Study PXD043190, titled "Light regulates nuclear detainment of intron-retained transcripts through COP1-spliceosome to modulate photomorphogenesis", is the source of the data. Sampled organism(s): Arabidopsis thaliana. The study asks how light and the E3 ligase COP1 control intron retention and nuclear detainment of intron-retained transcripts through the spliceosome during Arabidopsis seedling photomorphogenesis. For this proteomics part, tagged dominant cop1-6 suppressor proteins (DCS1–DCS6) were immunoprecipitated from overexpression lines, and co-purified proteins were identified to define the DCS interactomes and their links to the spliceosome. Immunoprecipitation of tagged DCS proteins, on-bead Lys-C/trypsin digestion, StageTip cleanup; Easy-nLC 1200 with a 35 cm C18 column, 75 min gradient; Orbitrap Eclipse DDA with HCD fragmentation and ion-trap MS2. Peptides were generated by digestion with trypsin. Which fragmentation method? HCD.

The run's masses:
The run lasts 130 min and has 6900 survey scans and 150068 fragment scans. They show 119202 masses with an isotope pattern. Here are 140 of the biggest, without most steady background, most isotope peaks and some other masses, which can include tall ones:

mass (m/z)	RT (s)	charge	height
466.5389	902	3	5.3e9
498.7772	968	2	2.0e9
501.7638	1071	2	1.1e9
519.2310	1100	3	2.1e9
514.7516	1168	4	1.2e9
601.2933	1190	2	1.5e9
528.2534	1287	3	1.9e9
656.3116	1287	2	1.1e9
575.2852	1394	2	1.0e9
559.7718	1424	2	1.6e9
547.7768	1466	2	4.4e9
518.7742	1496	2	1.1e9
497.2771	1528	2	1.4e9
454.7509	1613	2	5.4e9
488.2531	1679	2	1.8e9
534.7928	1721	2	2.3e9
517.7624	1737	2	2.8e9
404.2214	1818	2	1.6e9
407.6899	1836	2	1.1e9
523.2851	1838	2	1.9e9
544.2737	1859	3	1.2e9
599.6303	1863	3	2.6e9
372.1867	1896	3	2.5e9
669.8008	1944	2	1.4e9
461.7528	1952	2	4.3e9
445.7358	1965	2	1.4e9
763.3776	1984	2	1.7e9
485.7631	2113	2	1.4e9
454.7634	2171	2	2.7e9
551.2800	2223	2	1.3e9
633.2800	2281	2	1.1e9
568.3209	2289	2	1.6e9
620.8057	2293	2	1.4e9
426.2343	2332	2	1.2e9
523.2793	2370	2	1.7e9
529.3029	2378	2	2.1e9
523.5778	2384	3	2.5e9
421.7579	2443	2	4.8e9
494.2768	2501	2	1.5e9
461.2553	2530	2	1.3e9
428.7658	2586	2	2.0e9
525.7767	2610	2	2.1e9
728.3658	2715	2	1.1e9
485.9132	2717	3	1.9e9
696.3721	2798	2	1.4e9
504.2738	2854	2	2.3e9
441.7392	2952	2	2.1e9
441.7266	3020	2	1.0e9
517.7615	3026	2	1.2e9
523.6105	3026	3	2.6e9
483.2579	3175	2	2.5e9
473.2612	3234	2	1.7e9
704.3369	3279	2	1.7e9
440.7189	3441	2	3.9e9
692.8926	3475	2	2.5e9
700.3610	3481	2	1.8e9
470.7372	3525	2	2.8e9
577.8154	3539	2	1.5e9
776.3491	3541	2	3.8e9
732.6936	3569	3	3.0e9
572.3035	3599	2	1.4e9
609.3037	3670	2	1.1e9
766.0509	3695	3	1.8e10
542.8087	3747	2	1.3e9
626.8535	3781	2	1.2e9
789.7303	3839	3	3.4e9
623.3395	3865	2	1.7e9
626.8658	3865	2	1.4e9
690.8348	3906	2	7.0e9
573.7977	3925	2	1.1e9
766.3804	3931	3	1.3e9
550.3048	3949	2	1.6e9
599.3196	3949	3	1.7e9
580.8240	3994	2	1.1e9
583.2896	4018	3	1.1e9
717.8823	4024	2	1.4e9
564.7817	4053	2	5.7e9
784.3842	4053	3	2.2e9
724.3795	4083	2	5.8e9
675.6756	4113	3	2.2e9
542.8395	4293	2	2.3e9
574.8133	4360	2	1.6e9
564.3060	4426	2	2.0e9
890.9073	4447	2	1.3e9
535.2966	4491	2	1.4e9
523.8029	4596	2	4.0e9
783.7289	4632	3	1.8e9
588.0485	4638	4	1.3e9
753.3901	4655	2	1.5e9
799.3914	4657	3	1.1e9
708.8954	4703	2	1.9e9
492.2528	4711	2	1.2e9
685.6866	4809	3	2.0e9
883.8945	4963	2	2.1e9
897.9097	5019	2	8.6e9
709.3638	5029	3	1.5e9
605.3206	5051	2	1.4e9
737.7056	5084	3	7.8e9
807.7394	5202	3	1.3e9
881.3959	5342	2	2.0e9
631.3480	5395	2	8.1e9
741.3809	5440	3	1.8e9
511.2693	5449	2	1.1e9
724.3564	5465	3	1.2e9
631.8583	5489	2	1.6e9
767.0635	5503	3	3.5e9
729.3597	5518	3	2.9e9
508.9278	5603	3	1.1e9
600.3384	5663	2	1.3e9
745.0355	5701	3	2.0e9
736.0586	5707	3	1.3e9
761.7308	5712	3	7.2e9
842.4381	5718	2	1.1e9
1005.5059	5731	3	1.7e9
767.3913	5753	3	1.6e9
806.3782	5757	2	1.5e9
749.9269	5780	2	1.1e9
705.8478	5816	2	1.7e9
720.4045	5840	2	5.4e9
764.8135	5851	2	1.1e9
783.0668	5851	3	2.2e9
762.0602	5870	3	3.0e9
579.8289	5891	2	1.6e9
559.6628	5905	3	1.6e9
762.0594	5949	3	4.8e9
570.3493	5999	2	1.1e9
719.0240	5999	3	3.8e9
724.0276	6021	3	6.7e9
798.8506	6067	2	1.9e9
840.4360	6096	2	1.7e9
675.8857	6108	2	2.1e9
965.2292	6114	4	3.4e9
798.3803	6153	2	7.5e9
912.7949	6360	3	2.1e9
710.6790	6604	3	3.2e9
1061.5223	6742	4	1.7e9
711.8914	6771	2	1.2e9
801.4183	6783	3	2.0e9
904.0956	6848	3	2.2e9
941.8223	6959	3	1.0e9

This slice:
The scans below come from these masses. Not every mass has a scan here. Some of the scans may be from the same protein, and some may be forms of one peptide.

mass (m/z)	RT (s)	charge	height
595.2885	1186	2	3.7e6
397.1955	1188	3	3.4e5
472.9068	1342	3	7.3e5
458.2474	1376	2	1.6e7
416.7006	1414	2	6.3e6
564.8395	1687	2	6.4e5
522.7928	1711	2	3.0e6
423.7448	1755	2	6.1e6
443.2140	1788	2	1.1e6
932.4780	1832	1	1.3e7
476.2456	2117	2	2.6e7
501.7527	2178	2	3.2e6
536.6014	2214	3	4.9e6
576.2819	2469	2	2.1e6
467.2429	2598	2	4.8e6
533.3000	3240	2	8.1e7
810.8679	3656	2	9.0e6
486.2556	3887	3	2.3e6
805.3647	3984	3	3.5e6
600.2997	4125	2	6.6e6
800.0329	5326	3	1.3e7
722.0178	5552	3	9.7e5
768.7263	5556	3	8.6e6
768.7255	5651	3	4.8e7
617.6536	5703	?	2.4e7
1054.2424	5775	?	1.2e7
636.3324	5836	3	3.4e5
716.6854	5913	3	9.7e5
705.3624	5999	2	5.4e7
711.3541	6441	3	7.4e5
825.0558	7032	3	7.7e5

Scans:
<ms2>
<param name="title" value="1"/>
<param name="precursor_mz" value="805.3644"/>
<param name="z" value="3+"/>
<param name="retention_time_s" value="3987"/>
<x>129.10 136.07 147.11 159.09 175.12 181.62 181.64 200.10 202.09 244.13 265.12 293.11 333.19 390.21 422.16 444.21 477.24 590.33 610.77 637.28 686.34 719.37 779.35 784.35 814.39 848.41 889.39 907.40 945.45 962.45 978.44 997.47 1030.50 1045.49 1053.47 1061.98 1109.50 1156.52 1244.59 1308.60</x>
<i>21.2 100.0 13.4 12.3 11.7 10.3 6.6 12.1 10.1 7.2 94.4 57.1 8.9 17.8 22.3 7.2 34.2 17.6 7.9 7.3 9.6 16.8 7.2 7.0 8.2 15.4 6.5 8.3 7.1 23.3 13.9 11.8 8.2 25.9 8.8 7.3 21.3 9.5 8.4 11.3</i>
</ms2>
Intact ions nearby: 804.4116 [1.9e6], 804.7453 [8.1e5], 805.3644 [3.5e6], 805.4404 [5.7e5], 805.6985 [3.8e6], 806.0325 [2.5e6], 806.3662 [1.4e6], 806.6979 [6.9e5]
Matched peaks:
y1-H2O	129.10
immonium Y	136.07
y1	147.11
immonium W	159.09
internal-AQ	200.10
internal-DK	244.13
a2	265.12
b2	293.11
y2	333.19
y3	390.21
b3	422.16
internal-DKEA	444.21
y4	477.24
y5	590.33
y6	719.37
y7	848.41
b7-H2O	889.39
b7	907.40
y8	962.45
b8	978.44
y9-CH4SO	1045.49
y9	1109.50
y11-CH4SO	1244.59
y11	1308.60
Best hit: YEELDKEAQAQM(ox)NEELSGWK (0.99)

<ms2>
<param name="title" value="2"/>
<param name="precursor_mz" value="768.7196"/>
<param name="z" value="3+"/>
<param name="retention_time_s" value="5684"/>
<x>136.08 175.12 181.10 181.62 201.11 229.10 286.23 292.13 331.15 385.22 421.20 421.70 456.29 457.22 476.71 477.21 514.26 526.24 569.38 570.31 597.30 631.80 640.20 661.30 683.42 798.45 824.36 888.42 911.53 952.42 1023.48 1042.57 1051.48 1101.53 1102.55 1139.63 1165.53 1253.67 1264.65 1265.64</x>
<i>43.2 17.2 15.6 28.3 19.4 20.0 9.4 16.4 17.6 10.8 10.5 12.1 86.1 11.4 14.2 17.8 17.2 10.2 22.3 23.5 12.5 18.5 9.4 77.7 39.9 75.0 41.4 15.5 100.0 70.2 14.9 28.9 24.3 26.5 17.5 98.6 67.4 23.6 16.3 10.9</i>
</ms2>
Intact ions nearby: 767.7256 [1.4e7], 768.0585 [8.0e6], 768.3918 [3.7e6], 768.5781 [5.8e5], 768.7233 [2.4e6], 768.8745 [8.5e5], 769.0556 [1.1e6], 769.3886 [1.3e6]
Matched peaks:
immonium Y	136.08
y1	175.12
internal-PM-CO	201.11
internal-PM	229.10
internal-YQ	292.13
b5^2	331.15
b3	385.22
y4	456.29
b7^2	476.71
b4	514.26
b8^2	526.24
y5	569.38
y10^2	570.31
b5-CH4SO	597.30
b10^2	631.80
b5	661.30
y6	683.42
y7	798.45
b6	824.36
b7-CH4SO	888.42
y8	911.53
b7	952.42
y9	1042.57
b8	1051.48
b9-CH4SO	1101.53
y10	1139.63
b9	1165.53
y11	1253.67
Best hit: RIDEM(ox)YQVNPMLDNLPAIR (0.99)

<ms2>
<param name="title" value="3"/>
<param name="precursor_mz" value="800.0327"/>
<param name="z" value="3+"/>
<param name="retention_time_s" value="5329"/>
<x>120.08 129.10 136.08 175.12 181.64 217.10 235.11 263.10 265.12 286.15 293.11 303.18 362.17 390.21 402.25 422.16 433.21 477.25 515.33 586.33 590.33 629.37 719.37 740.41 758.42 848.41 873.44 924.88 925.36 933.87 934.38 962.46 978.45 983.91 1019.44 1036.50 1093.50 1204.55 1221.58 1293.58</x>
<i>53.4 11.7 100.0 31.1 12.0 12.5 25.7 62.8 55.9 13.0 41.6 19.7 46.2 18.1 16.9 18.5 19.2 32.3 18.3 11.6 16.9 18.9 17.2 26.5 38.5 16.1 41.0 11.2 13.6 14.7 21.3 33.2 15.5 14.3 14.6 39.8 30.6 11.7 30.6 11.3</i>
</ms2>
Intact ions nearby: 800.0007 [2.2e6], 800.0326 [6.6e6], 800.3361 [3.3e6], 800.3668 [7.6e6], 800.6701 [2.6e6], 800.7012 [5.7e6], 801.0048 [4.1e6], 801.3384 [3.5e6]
Compared with scan 1, the neutral mass is about 16.00 Da lighter. The peaks in common include scan 1's b3, b8, y3, y4, y5, y6, y7 and y8. Moved by the same mass: scan 1's y9 to 1093.50.
Matched peaks:
y1-H2O	129.10
immonium Y	136.08
a2	265.12
b2	293.11
y3	390.21
b3	422.16
y4	477.25
y5	590.33
y6	719.37
y7	848.41
y8	962.46
b8	978.45
y9	1093.50
Best hit: YEELDKEAQAQMNEELSGWK (0.99)

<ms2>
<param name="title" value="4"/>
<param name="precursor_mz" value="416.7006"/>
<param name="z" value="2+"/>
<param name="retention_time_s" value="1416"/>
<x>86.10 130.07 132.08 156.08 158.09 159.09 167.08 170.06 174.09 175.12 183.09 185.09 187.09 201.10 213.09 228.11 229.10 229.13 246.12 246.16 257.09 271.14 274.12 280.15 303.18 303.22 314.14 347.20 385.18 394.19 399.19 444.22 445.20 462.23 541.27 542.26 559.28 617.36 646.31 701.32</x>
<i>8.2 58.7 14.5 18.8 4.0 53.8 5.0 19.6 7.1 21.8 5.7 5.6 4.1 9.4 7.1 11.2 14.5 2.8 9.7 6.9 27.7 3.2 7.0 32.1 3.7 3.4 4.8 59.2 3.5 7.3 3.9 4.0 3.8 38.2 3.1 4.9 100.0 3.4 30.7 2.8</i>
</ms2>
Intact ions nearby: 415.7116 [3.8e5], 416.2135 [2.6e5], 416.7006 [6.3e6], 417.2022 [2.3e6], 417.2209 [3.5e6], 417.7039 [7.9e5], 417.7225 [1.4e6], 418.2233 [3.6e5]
Matched peaks:
y1-NH3	158.09
immonium W	159.09
internal-SP-H2O	167.08
y1	175.12
internal-SP	185.09
internal-PD	213.09
y2-NH3	229.13
a2	246.12
y2	246.16
y5-H2O^2	271.14
b2	274.12
y5^2	280.15
internal-PDT	314.14
y3	347.20
y4-H2O	444.22
y4-NH3	445.20
y4	462.23
y5-H2O	541.27
y5-NH3	542.26
y5	559.28
y6	646.31
Best hit: WSPDTAR (0.99)

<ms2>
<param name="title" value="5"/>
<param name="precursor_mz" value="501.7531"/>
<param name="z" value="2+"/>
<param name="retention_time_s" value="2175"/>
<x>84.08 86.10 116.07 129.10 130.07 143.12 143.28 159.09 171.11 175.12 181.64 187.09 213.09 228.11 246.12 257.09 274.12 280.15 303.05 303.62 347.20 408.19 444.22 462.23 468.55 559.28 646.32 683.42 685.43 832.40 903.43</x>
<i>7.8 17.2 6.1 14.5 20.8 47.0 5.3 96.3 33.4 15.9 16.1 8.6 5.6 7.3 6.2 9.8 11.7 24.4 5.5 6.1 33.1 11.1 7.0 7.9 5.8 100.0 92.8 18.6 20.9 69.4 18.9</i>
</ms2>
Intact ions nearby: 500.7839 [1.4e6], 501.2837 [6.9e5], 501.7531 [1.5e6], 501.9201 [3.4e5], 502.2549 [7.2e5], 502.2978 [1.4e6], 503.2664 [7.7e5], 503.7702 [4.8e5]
Compared with scan 4, this peptide measures about 170.11 Da heavier. Shared peaks include that scan's y1, y3, y4, y5, y5^2 and y6. Moved by the same mass: that scan's b2 to 444.22 (b4 here).
Matched peaks:
a2	143.12
immonium W	159.09
b2	171.11
y1	175.12
internal-PD	213.09
internal-WS-CO	246.12
internal-WS	274.12
y5^2	280.15
y3	347.20
y7-NH3^2	408.19
b4	444.22
y4	462.23
y5	559.28
y6	646.32
y7	832.40
y8	903.43
Best hit: VAWSPDTAR (0.99)

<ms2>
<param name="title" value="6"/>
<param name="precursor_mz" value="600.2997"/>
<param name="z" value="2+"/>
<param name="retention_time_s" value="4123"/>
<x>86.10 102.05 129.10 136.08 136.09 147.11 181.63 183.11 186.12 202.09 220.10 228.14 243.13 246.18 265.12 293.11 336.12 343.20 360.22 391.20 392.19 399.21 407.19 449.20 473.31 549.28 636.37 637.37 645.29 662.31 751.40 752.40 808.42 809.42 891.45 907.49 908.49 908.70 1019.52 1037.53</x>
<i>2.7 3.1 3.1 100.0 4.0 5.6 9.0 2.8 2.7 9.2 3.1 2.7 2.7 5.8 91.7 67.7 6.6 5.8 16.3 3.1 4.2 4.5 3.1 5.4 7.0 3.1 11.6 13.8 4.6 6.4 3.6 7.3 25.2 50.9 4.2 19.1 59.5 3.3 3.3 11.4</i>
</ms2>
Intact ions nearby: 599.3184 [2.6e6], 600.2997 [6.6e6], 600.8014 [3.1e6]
Matched peaks:
immonium L/I	86.10
immonium E	102.05
y1-H2O	129.10
immonium Y	136.08
y1	147.11
internal-LN	228.14
y2	246.18
a2	265.12
b2	293.11
internal-GDY	336.12
y3-NH3	343.20
y3	360.22
internal-YLN	391.20
b4	449.20
y4	473.31
y5	636.37
y6	751.40
y7	808.42
y8	907.49
Best hit: YEVGDYLNVK (0.99)

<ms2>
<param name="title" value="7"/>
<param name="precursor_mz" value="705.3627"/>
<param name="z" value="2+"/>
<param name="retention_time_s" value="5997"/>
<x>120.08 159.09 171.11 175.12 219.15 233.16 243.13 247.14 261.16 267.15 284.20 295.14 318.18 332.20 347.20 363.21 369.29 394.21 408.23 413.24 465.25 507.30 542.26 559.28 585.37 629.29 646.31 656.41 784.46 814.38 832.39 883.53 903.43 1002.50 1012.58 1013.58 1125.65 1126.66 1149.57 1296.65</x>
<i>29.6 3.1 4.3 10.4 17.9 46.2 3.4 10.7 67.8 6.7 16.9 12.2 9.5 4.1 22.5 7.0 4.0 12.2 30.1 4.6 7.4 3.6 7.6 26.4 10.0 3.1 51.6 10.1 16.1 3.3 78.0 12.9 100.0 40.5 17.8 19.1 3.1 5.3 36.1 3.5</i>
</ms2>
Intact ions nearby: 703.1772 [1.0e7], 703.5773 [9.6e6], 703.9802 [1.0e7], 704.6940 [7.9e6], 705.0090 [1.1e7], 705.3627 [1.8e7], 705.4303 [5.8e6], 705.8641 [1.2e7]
Against scan 5, this peptide measures about 407.22 Da heavier. Shared peaks include that scan's y1, y3, y5, y6, y7 and y8.
Matched peaks:
immonium F	120.08
immonium W	159.09
internal-VA	171.11
y1	175.12
internal-FV-CO	219.15
a2	233.16
internal-FV	247.14
b2	261.16
internal-FF-CO	267.15
internal-FF	295.14
internal-FVA	318.18
y3	347.20
internal-FFV	394.21
b3	408.23
internal-FFVA	465.25
b4	507.30
y5-NH3	542.26
y5	559.28
y6-NH3	629.29
y6	646.31
y7-H2O	814.38
y7	832.39
y8	903.43
y9	1002.50
y10	1149.57
Best hit: IFFVAWSPDTAR (0.99)

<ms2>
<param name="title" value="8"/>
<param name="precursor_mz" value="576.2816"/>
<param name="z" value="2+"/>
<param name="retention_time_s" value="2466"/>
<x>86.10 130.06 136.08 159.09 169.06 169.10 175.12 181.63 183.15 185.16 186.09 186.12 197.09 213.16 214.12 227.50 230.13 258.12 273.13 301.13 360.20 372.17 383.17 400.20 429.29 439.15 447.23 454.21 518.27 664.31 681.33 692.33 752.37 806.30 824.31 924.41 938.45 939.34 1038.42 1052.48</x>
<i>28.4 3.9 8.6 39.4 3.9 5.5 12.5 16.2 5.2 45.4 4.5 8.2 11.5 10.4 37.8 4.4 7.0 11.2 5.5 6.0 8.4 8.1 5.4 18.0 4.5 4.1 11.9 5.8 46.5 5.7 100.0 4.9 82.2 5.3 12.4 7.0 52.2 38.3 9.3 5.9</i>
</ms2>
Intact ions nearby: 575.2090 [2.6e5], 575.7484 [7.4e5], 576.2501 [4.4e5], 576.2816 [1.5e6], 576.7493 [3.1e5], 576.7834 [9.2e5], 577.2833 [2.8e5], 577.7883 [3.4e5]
Matched peaks:
immonium Y	136.08
immonium W	159.09
y1	175.12
internal-GQ	186.09
a2	186.12
b2-NH3	197.09
b2	214.12
internal-WA-CO	230.13
internal-WA	258.12
internal-NW-CO	273.13
internal-NW	301.13
y3	360.20
internal-NWA	372.17
b3-NH3	383.17
b3	400.20
y4	447.23
b4-NH3	454.21
y5	518.27
y6-NH3	664.31
y6	681.33
y7	752.37
y8	938.45
y9	1052.48
Best hit: VNWAYASGQR (0.99)

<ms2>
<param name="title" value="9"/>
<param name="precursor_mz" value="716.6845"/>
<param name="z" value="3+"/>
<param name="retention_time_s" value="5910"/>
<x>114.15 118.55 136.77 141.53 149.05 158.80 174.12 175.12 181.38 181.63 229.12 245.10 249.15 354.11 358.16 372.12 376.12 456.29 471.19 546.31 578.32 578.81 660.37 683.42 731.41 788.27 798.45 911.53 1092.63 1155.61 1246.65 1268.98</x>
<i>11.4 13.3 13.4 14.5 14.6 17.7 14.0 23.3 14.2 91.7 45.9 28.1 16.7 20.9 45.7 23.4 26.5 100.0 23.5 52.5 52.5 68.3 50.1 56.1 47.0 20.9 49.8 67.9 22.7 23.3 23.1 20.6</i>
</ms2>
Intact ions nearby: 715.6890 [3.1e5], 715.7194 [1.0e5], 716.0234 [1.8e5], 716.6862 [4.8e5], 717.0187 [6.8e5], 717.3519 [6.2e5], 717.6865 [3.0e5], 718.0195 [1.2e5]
Compared with scan 2, this peptide measures about 156.11 Da lighter. Shared peaks include scan 2's y1, y4, y6, y7 and y8. Moved by the same mass: that scan's b3 to 229.12 (b2 here), b4 to 358.16 (b3 here).
Matched peaks:
y1	175.12
b2	229.12
internal-PM(ox)	245.10
b3	358.16
internal-DEM	376.12
y4	456.29
b4-H2O	471.19
y10-CH4SO^2	546.31
y10^2	578.32
y10^2 isotope	578.81
y6	683.42
y7	798.45
y8	911.53
y10	1155.61
Best hit: IDEMYQVNPM(ox)LDNLPAIR (0.90)

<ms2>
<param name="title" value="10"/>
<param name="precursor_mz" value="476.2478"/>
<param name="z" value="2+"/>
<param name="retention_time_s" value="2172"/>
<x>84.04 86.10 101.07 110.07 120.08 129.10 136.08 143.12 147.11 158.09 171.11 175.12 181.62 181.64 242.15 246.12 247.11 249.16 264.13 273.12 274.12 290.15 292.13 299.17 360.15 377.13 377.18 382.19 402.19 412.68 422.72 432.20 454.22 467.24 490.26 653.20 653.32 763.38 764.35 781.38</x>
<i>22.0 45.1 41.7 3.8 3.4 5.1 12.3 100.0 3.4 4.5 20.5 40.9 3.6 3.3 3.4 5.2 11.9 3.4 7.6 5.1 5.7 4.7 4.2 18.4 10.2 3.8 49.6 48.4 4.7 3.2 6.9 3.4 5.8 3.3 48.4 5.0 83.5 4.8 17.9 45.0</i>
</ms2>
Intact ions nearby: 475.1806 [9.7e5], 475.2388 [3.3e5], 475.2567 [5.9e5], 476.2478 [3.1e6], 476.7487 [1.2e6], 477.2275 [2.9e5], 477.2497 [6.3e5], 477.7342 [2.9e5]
Matched peaks:
immonium Q-NH3	84.04
immonium L/I	86.10
immonium Q	101.07
immonium Y	136.08
a2	143.12
y1-NH3	158.09
b2	171.11
y1	175.12
internal-IQ	242.15
internal-QY-CO	264.13
y2-NH3	273.12
y2	290.15
internal-QY	292.13
b3	299.17
y3-NH3	360.15
y3	377.18
y6-H2O^2	382.19
parent-H2O^2	467.24
y4	490.26
y5	653.32
y6-H2O	763.38
y6-NH3	764.35
y6	781.38
Best hit: GIQYISDR (0.99)

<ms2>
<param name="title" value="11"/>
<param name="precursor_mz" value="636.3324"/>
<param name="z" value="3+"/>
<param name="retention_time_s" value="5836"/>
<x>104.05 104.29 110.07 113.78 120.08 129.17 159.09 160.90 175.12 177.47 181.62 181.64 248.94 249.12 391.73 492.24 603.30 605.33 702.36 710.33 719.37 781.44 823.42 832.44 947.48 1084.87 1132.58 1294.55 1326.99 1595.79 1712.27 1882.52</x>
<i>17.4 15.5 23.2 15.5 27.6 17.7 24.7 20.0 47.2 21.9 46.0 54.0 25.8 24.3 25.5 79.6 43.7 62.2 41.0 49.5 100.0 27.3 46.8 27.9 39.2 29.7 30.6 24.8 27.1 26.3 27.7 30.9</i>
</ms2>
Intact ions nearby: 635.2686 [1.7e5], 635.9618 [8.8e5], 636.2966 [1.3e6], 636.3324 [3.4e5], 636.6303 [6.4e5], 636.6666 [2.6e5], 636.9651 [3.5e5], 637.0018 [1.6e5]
Matched peaks:
immonium F	120.08
y1	175.12
b2	249.12
y4	492.24
y5	605.33
y6	719.37
b9	832.44
y8	947.48
y10	1132.58
Best hit: FTIALGTAGQDLNLSTER (0.90)

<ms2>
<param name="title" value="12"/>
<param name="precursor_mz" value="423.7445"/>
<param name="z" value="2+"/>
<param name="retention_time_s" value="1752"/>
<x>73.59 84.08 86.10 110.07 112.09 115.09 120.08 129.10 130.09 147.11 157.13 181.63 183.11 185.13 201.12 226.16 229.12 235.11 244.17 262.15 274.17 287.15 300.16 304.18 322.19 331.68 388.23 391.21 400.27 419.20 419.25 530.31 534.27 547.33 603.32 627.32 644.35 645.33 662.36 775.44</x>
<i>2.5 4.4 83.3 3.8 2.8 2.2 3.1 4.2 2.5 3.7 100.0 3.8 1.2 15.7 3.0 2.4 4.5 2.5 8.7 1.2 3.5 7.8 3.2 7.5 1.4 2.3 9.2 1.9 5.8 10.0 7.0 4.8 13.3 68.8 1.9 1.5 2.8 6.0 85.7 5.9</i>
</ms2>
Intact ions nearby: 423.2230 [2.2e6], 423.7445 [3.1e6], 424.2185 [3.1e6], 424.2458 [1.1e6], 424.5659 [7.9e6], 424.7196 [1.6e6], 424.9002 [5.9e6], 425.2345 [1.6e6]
Matched peaks:
immonium K-NH3	84.08
immonium L/I	86.10
immonium R-NH3	112.09
immonium F	120.08
y1-H2O	129.10
y1-NH3	130.09
y1	147.11
a2	157.13
b2	185.13
internal-LD-CO	201.12
y2-H2O	226.16
internal-LD	229.12
y2	244.17
y4^2	274.17
b3	300.16
internal-FR	304.18
y5^2	331.68
y6^2	388.23
y3	400.27
internal-DFR	419.20
y4-NH3	530.31
y4	547.33
b5	603.32
y5-H2O	644.35
y5-NH3	645.33
y5	662.36
y6	775.44
Best hit: ALDFRPK (0.99)

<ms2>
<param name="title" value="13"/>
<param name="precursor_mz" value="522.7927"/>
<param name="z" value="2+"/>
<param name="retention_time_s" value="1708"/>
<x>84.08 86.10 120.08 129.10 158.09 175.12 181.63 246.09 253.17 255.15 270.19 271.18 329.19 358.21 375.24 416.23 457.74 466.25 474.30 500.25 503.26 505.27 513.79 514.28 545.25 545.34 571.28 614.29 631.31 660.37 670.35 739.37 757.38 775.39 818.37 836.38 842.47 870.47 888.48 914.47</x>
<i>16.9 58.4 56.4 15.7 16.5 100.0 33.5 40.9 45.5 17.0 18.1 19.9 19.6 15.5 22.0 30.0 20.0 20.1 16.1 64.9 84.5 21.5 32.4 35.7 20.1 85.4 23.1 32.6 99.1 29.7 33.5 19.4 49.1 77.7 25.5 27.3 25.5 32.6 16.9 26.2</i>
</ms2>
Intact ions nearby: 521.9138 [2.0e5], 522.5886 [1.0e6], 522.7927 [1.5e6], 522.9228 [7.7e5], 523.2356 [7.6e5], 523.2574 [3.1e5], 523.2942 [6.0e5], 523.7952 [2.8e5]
Matched peaks:
immonium L/I	86.10
y1-NH3	158.09
y1	175.12
b2-NH3	253.17
b2	270.19
y2-NH3	271.18
y3-NH3	358.21
y3	375.24
y8-NH3^2	457.74
y8^2	466.25
y4	474.30
b4	500.25
parent-H2O^2	513.79
parent-NH3^2	514.28
y5	545.34
b5	571.28
y6	660.37
b6	670.35
b7-H2O	739.37
b7	757.38
y7	775.39
a8	842.47
b8	870.47
y8-NH3	914.47
Best hit: LRDDAVSLR (0.99)

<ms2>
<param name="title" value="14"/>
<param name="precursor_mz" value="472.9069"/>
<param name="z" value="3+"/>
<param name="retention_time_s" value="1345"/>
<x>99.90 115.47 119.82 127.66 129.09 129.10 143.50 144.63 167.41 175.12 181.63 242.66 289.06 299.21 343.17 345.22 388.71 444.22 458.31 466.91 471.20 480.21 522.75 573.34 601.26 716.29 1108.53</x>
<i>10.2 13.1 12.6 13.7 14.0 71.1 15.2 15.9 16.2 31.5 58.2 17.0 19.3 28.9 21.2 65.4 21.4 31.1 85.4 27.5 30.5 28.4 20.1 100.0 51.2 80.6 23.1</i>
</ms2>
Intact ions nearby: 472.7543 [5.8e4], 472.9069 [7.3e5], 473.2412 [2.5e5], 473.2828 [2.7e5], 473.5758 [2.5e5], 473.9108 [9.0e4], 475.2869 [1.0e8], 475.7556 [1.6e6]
Matched peaks:
y1	175.12
b3	343.17
y3	345.22
y4	458.31
parent-H2O^3	466.91
b8-H2O^2	471.20
b8^2	480.21
y5	573.34
b5	601.26
b6	716.29
Best hit: RGEEEDKDLGLR (0.99)

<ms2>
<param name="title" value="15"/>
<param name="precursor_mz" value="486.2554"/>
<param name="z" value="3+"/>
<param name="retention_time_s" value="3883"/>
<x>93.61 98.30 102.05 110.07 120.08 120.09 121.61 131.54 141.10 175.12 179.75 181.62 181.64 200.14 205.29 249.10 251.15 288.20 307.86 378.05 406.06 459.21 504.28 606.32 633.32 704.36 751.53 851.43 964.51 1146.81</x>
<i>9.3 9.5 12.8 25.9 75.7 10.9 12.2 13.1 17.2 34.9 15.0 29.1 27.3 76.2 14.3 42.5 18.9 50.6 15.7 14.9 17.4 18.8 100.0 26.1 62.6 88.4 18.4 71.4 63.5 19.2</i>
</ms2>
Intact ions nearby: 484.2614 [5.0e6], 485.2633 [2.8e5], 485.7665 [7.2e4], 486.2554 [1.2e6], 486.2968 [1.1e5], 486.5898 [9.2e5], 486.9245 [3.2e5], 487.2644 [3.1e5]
Matched peaks:
immonium E	102.05
immonium H	110.07
immonium F	120.08
y1	175.12
a2	200.14
internal-HL	251.15
y2	288.20
internal-ESEL	459.21
y4	504.28
y5	633.32
y6	704.36
y7	851.43
y8	964.51
Best hit: NIQHLFAESELR (0.99)

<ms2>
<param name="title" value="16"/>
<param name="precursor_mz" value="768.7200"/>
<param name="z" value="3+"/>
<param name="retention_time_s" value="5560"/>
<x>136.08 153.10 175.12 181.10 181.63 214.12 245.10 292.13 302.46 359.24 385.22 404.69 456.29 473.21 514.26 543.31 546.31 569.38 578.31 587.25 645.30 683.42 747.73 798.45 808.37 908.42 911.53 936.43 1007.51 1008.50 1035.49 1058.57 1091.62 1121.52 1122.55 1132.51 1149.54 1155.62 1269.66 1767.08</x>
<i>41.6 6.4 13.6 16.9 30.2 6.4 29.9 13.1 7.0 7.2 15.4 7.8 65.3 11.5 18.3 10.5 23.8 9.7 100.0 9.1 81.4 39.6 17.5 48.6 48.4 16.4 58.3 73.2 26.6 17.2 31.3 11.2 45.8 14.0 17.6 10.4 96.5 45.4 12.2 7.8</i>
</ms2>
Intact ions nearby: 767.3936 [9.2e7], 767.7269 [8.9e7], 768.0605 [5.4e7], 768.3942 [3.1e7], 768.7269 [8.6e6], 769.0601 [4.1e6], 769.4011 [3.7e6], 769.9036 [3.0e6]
The same precursor as scan 2, but 2 min earlier. A modification may sit on another residue here, which would move the fragments between the two sites. The peaks in common include scan 2's b3, b4, y1, y4, y5, y6, y7 and y8.
Matched peaks:
immonium Y	136.08
y1	175.12
internal-VN	214.12
internal-PM(ox)	245.10
internal-YQ	292.13
y3	359.24
b3	385.22
b6^2	404.69
y4	456.29
internal-PM(ox)LD	473.21
b4	514.26
y10-CH4SO^2	546.31
y5	569.38
y10^2	578.31
internal-PM(ox)LDN	587.25
b5	645.30
y6	683.42
y7	798.45
b6	808.37
y8	911.53
b7	936.43
a8	1007.51
b8	1035.49
y9	1058.57
y10-CH4SO	1091.62
b9-NH3	1132.51
b9	1149.54
y10	1155.62
y11	1269.66
Best hit: RIDEMYQVNPM(ox)LDNLPAIR (0.99)

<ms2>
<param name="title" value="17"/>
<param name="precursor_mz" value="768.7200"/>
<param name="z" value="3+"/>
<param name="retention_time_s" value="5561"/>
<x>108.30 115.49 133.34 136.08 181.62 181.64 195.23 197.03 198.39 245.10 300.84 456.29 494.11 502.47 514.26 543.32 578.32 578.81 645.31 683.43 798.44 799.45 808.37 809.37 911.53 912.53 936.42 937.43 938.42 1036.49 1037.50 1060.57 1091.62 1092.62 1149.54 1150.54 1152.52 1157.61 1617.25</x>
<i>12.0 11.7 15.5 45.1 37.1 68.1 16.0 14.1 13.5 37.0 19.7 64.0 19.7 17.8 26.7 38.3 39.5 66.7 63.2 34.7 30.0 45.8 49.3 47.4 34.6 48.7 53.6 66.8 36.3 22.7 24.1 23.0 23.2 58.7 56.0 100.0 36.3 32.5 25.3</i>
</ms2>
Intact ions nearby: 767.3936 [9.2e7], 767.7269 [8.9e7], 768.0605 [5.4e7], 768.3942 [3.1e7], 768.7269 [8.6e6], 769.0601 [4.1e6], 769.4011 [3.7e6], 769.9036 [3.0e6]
The same precursor as scan 16 and at about the same time. Shared peaks include scan 16's b6, b7, b9, y4, y6, y7, y8 and y10^2.
Matched peaks:
immonium Y	136.08
y4	456.29
b4	514.26
y10^2	578.32
b5	645.31
y6	683.43
y7	798.44
b6	808.37
y8	911.53
b7	936.42
y10-CH4SO	1091.62
b9	1149.54
Best hit: RIDEMYQVNPM(ox)LDNLPAIR (0.99)

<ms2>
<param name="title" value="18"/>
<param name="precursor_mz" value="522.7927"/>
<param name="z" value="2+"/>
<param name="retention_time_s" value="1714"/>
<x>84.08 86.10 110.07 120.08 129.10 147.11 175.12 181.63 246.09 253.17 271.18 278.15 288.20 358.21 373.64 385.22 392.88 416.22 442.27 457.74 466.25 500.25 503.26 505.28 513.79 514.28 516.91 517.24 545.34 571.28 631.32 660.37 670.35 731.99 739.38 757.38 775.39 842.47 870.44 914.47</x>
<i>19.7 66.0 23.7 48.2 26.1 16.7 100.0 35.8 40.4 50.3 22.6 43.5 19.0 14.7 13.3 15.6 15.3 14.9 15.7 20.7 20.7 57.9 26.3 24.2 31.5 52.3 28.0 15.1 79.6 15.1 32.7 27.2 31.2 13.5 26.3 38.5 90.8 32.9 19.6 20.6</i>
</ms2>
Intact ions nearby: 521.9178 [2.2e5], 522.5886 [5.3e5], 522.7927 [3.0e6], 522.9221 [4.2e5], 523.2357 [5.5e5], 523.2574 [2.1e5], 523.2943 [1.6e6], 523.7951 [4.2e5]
The same precursor as scan 13 and at about the same time. The peaks in common include that scan's b5, b6, b7, y1, y5, y6, y7 and y8^2.
Matched peaks:
immonium L/I	86.10
y1	175.12
b2-NH3	253.17
y2-NH3	271.18
y2	288.20
y3-NH3	358.21
b3	385.22
y8-NH3^2	457.74
y8^2	466.25
b4	500.25
parent-H2O^2	513.79
parent-NH3^2	514.28
y5	545.34
b5	571.28
y6	660.37
b6	670.35
b7	757.38
y7	775.39
y8-NH3	914.47
Best hit: LRDDAVSLR (0.99)

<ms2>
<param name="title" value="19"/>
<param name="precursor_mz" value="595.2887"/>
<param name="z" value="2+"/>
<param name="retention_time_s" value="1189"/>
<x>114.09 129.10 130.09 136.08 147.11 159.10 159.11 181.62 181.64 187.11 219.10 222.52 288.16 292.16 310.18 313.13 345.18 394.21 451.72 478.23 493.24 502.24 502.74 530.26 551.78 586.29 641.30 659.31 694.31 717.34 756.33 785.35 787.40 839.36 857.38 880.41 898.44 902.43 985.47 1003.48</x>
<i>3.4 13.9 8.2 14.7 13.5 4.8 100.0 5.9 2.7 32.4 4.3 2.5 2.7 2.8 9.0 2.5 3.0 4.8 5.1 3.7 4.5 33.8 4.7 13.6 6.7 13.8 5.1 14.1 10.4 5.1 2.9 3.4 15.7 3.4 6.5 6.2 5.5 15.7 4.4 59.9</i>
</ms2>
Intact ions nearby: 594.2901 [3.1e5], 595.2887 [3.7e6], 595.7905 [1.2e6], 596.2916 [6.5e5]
Matched peaks:
y1-H2O	129.10
y1-NH3	130.09
immonium Y	136.08
y1	147.11
a2	159.11
b2	187.11
b3	288.16
y2	310.18
internal-TDK	345.18
y6^2	394.21
y7^2	451.72
internal-KEGY	478.23
y8-H2O^2	493.24
y8^2	502.24
y4	530.26
y9^2	551.78
parent-H2O^2	586.29
y5-H2O	641.30
y5	659.31
b7	717.34
y6	787.40
b8	880.41
y7	902.43
y8-H2O	985.47
y8	1003.48
Best hit: SVTDKEGYYK (0.99)

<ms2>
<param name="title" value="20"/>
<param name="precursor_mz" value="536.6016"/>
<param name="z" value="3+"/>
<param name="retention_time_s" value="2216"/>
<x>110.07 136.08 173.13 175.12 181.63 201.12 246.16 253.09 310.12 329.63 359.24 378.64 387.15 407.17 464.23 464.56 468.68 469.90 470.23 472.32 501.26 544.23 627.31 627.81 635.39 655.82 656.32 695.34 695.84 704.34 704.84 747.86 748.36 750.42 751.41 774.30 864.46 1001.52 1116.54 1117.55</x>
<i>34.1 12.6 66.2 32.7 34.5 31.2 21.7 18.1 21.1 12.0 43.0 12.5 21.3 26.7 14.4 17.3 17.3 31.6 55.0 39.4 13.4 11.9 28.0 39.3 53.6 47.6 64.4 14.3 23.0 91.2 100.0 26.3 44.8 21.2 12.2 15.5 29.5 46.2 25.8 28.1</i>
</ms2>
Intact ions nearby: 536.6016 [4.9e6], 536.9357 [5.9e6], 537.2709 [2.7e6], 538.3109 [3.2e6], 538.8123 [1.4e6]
Matched peaks:
immonium H	110.07
immonium Y	136.08
a2	173.13
y1	175.12
b2	201.12
y2	246.16
internal-HD	253.09
internal-GHD	310.12
y3	359.24
internal-PGHD	407.17
y12^3	469.90
y4	472.32
y8^2	501.26
internal-PGHDH	544.23
y10^2	627.31
y10^2 isotope	627.81
y5	635.39
y11^2	655.82
y11^2 isotope	656.32
y12-H2O^2	695.34
y12-NH3^2	695.84
y12^2	704.34
y12^2 isotope	704.84
y13^2	747.86
y13^2 isotope	748.36
y6	750.42
y7	864.46
y8	1001.52
y9	1116.54
y9 isotope	1117.55
Best hit: ISPGHDHNDYLLAR (0.99)

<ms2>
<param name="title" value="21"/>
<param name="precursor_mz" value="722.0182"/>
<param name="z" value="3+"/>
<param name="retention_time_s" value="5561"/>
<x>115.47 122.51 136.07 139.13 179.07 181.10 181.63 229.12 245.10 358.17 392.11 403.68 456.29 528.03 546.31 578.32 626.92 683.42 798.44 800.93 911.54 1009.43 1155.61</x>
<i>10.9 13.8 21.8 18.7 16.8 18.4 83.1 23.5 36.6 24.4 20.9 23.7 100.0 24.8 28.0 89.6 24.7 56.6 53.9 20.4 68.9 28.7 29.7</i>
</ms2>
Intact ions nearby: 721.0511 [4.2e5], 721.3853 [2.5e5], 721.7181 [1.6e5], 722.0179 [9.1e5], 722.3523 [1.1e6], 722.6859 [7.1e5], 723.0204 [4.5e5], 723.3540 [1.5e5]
Relative to scan 9, the neutral mass is about 16.00 Da heavier. Recurring here: that scan's b2, y4, y6, y7, y8, y10 and y10^2.
Matched peaks:
immonium Y	136.07
b2	229.12
internal-PM(ox)	245.10
internal-DEM(ox)	392.11
y4	456.29
y10-CH4SO^2	546.31
y10^2	578.32
y6	683.42
y7	798.44
y8	911.54
b8	1009.43
y10	1155.61
Best hit: IDEM(ox)YQVNPM(ox)LDNLPAIR (0.90)

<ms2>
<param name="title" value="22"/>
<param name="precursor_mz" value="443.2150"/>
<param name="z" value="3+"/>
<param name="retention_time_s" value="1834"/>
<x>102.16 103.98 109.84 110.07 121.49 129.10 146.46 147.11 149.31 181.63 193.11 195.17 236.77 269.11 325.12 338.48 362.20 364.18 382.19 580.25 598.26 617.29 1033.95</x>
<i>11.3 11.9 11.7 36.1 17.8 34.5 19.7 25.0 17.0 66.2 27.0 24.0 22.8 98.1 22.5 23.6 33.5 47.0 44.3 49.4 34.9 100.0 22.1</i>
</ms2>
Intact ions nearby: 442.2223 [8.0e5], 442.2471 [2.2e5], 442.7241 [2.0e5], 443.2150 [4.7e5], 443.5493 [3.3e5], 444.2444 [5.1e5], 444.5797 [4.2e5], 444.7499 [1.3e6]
Matched peaks: none made
Best hit: unidentified

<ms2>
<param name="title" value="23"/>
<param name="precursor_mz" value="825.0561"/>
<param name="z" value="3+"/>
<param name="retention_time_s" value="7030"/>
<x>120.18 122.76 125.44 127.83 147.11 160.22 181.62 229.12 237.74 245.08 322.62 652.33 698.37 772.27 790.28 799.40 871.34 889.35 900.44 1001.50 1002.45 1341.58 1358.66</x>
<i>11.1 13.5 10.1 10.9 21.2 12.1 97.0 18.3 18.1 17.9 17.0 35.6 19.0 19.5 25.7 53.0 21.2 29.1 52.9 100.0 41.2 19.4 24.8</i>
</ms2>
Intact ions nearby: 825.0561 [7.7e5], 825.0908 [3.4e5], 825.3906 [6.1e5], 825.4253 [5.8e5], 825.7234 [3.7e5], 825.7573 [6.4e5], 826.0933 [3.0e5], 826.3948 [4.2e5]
Matched peaks:
y1	147.11
internal-LD	229.12
internal-DE	245.08
y5	652.33
b8-H2O	772.27
b8	790.28
y6	799.40
b9-H2O	871.34
b9	889.35
y7	900.44
y8	1001.50
b10	1002.45
b13-H2O	1341.58
y11	1358.66
Best hit: DSGDGTEQVLLDELTTFNDYIK (0.90)

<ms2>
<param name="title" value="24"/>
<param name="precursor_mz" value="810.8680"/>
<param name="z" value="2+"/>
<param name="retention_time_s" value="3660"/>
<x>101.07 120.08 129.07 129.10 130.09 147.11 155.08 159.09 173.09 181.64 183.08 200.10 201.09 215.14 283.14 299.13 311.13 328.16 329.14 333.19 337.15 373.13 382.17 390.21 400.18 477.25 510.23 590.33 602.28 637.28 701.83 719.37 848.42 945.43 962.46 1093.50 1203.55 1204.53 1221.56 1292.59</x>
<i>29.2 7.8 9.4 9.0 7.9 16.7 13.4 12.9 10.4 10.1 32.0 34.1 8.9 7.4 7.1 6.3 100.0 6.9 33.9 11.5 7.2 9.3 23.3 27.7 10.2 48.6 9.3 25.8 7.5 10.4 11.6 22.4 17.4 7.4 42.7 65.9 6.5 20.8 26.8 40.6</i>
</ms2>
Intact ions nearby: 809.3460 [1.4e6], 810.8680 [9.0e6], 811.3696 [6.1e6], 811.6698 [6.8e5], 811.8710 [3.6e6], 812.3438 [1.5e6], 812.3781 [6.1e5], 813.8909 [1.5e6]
Relative to scan 3, the neutral mass is about 777.35 Da lighter. Recurring here: scan 3's y3, y4, y5, y6, y7, y8 and y9. Shifted by that mass: scan 3's b8 to 201.09 (b2 here).
Matched peaks:
immonium Q	101.07
y1-H2O	129.10
y1-NH3	130.09
y1	147.11
immonium W	159.09
a2	173.09
b2-H2O	183.08
internal-AQ	200.10
b2	201.09
b3-H2O	311.13
internal-QAQ	328.16
b3	329.14
y2	333.19
internal-NEE	373.13
b4-H2O	382.17
y3	390.21
b4	400.18
y4	477.25
b5-H2O	510.23
y5	590.33
y10-H2O^2	602.28
y12-H2O^2	701.83
y6	719.37
y7	848.42
y8-NH3	945.43
y8	962.46
y9	1093.50
y10-H2O	1203.55
y10-NH3	1204.53
y10	1221.56
y11	1292.59
Best hit: EAQAQMNEELSGWK (0.99)

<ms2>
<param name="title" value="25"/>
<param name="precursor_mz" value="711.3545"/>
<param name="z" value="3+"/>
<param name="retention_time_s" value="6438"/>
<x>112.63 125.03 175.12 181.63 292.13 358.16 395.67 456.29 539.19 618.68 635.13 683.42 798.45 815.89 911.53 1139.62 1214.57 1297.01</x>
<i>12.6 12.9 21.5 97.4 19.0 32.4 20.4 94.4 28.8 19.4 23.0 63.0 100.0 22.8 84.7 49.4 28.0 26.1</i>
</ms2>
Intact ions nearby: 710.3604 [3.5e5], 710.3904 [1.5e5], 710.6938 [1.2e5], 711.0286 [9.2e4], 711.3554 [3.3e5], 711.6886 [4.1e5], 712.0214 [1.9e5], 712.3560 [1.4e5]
Relative to scan 9, the neutral mass is about 15.99 Da lighter. Recurring here: that scan's b3, y1, y4, y6, y7 and y8. Moved by the same mass: scan 9's y10 to 1139.62.
Matched peaks:
y1	175.12
b3	358.16
y4	456.29
y6	683.42
y7	798.45
y8	911.53
y10	1139.62
Best hit: IDEMYQVNPMLDNLPAIR (0.90)

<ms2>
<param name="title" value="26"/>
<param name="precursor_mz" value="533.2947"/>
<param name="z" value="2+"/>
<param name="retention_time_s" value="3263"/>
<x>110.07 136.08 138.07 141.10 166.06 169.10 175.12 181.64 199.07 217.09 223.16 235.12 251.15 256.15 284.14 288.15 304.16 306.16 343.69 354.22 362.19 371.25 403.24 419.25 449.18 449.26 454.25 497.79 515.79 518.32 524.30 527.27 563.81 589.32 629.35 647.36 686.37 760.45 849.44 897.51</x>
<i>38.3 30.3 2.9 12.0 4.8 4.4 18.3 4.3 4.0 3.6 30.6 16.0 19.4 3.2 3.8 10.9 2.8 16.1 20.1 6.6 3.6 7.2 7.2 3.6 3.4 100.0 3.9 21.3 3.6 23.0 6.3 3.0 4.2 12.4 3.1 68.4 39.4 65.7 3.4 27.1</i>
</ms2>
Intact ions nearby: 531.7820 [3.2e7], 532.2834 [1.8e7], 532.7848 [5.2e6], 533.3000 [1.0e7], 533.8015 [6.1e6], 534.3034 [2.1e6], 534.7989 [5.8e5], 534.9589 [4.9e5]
Matched peaks:
immonium H	110.07
a2	141.10
b2	169.10
y1	175.12
internal-HI-CO	223.16
internal-PH	235.12
internal-HI	251.15
b3-H2O	288.15
b3	306.16
y3-NH3	354.22
y3	371.25
b4	419.25
y7^2	449.26
y8^2	497.79
y4	518.32
parent-H2O^2	524.30
y5-H2O	629.35
y5	647.36
y6	760.45
y7	897.51
Best hit: APHIEFPVR (0.99)
Likely also present: ESYPWVER [z=2] - b2 217.09, y2 304.16, y3 403.24, y4 589.32, y5 686.37, y6 849.44

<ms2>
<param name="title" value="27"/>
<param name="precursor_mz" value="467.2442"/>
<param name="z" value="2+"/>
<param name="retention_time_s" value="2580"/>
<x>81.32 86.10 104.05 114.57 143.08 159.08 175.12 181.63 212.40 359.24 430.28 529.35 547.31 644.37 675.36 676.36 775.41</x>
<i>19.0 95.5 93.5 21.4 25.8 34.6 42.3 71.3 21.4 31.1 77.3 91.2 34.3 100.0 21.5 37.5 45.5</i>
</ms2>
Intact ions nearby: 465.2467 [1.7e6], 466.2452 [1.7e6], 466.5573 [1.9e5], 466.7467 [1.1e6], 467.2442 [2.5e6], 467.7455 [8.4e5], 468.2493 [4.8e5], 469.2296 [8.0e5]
Matched peaks:
immonium L/I	86.10
immonium M	104.05
internal-AA	143.08
b2	159.08
y1	175.12
y3	359.24
y4	430.28
y5	529.35
y6	644.37
y7	775.41
Best hit: ASMDVAAIR (0.99)

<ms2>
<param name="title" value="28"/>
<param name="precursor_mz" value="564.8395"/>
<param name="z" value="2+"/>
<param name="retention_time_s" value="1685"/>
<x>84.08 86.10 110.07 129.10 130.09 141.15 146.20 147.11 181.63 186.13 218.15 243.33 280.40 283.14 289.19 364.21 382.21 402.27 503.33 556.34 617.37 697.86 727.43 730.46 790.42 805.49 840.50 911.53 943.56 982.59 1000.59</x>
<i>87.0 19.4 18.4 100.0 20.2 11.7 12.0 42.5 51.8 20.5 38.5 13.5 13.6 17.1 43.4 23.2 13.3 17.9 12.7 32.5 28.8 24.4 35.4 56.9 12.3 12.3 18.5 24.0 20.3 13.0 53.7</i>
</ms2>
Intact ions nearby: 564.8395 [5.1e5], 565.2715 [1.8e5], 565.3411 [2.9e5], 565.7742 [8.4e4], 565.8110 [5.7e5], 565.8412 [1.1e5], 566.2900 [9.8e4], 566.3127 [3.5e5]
Matched peaks:
immonium K-NH3	84.08
immonium L/I	86.10
y1-H2O	129.10
y1-NH3	130.09
y1	147.11
b2	186.13
y2	218.15
b3-NH3	283.14
y3	289.19
b7^2	364.21
b4-NH3	382.21
y4	402.27
y5	503.33
parent-NH3^2	556.34
y6	617.37
b7	727.43
y7	730.46
b8	840.50
y9	943.56
b10	982.59
y10	1000.59
Best hit: KGNVINTIAAK (0.99)

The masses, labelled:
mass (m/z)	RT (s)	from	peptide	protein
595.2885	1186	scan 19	SVTDKEGYYK	hypothetical protein (A0A7G2EWY5)
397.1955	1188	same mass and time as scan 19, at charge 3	SVTDKEGYYK	hypothetical protein (A0A7G2EWY5)
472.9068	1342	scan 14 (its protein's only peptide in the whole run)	RGEEEDKDLGLR	NDT2 (rests on one peptide)
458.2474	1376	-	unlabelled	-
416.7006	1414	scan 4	WSPDTAR	ADF3
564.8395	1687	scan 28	KGNVINTIAAK	hypothetical protein (A0A7G2EWY5)
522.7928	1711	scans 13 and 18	LRDDAVSLR	COG7
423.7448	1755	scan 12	ALDFRPK	SHM4
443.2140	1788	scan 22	unlabelled	-
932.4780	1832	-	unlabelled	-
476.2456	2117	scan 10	GIQYISDR	COG7
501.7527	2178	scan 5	VAWSPDTAR	ADF3
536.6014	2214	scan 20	ISPGHDHNDYLLAR	Valyl-tRNA synthetase (A0A7G2F850)
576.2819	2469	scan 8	VNWAYASGQR	UBP1B
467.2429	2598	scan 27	ASMDVAAIR	COG7
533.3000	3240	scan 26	APHIEFPVR	TMN11
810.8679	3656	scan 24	EAQAQMNEELSGWK	TMN11 (or a close relative)
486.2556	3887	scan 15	NIQHLFAESELR	COG7
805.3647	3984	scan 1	YEELDKEAQAQM(ox)NEELSGWK	TMN11 (or a close relative)
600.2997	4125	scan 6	YEVGDYLNVK	TMN11
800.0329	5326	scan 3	YEELDKEAQAQMNEELSGWK	TMN11 (or a close relative)
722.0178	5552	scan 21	IDEM(ox)YQVNPM(ox)LDNLPAIR	TMN11
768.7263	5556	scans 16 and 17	RIDEMYQVNPM(ox)LDNLPAIR	TMN11
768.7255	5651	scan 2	RIDEM(ox)YQVNPMLDNLPAIR	TMN11
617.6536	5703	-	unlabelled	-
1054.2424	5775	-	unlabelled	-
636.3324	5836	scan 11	FTIALGTAGQDLNLSTER	Valyl-tRNA synthetase (A0A7G2F850)
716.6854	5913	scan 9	IDEMYQVNPM(ox)LDNLPAIR	TMN11
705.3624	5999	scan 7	IFFVAWSPDTAR	ADF3
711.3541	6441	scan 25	IDEMYQVNPMLDNLPAIR	TMN11
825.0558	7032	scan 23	DSGDGTEQVLLDELTTFNDYIK	Valyl-tRNA synthetase (A0A7G2F850)

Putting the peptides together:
- Scans 1, 2, 3, 6, 9, 16, 17, 21, 24, 25 and 26: 6 peptides of Transmembrane 9 superfamily member 11 (TMN11, Q9FYQ8). These scans cover residues 34-43, 121-139, 323-342 and 491-499 of its 658 residues. 2 of the peptides could also come from a close relative.
- Scans 4, 5 and 7: 3 peptides of Actin-depolymerizing factor 3 (ADF3, Q9ZSK4). These scans cover residues 85-96 of its 139 residues.
- Scans 10, 13, 15, 18 and 27: 4 peptides of Conserved oligomeric Golgi complex subunit 7 (COG7, Q9FGN0). These scans cover residues 75-83, 378-389, 607-615 and 759-766 of its 836 residues.
- Scans 11, 20 and 23: 3 peptides of Valyl-tRNA synthetase (AT9943_LOCUS19329, A0A7G2F850). These scans cover residues 675-696, 1126-1139 and 1410-1427 of its 2462 residues.
- Scans 19 and 28: 2 peptides of hypothetical protein (AT9943_LOCUS14298, A0A7G2EWY5). These scans cover residues 392-401 and 731-741 of its 1230 residues.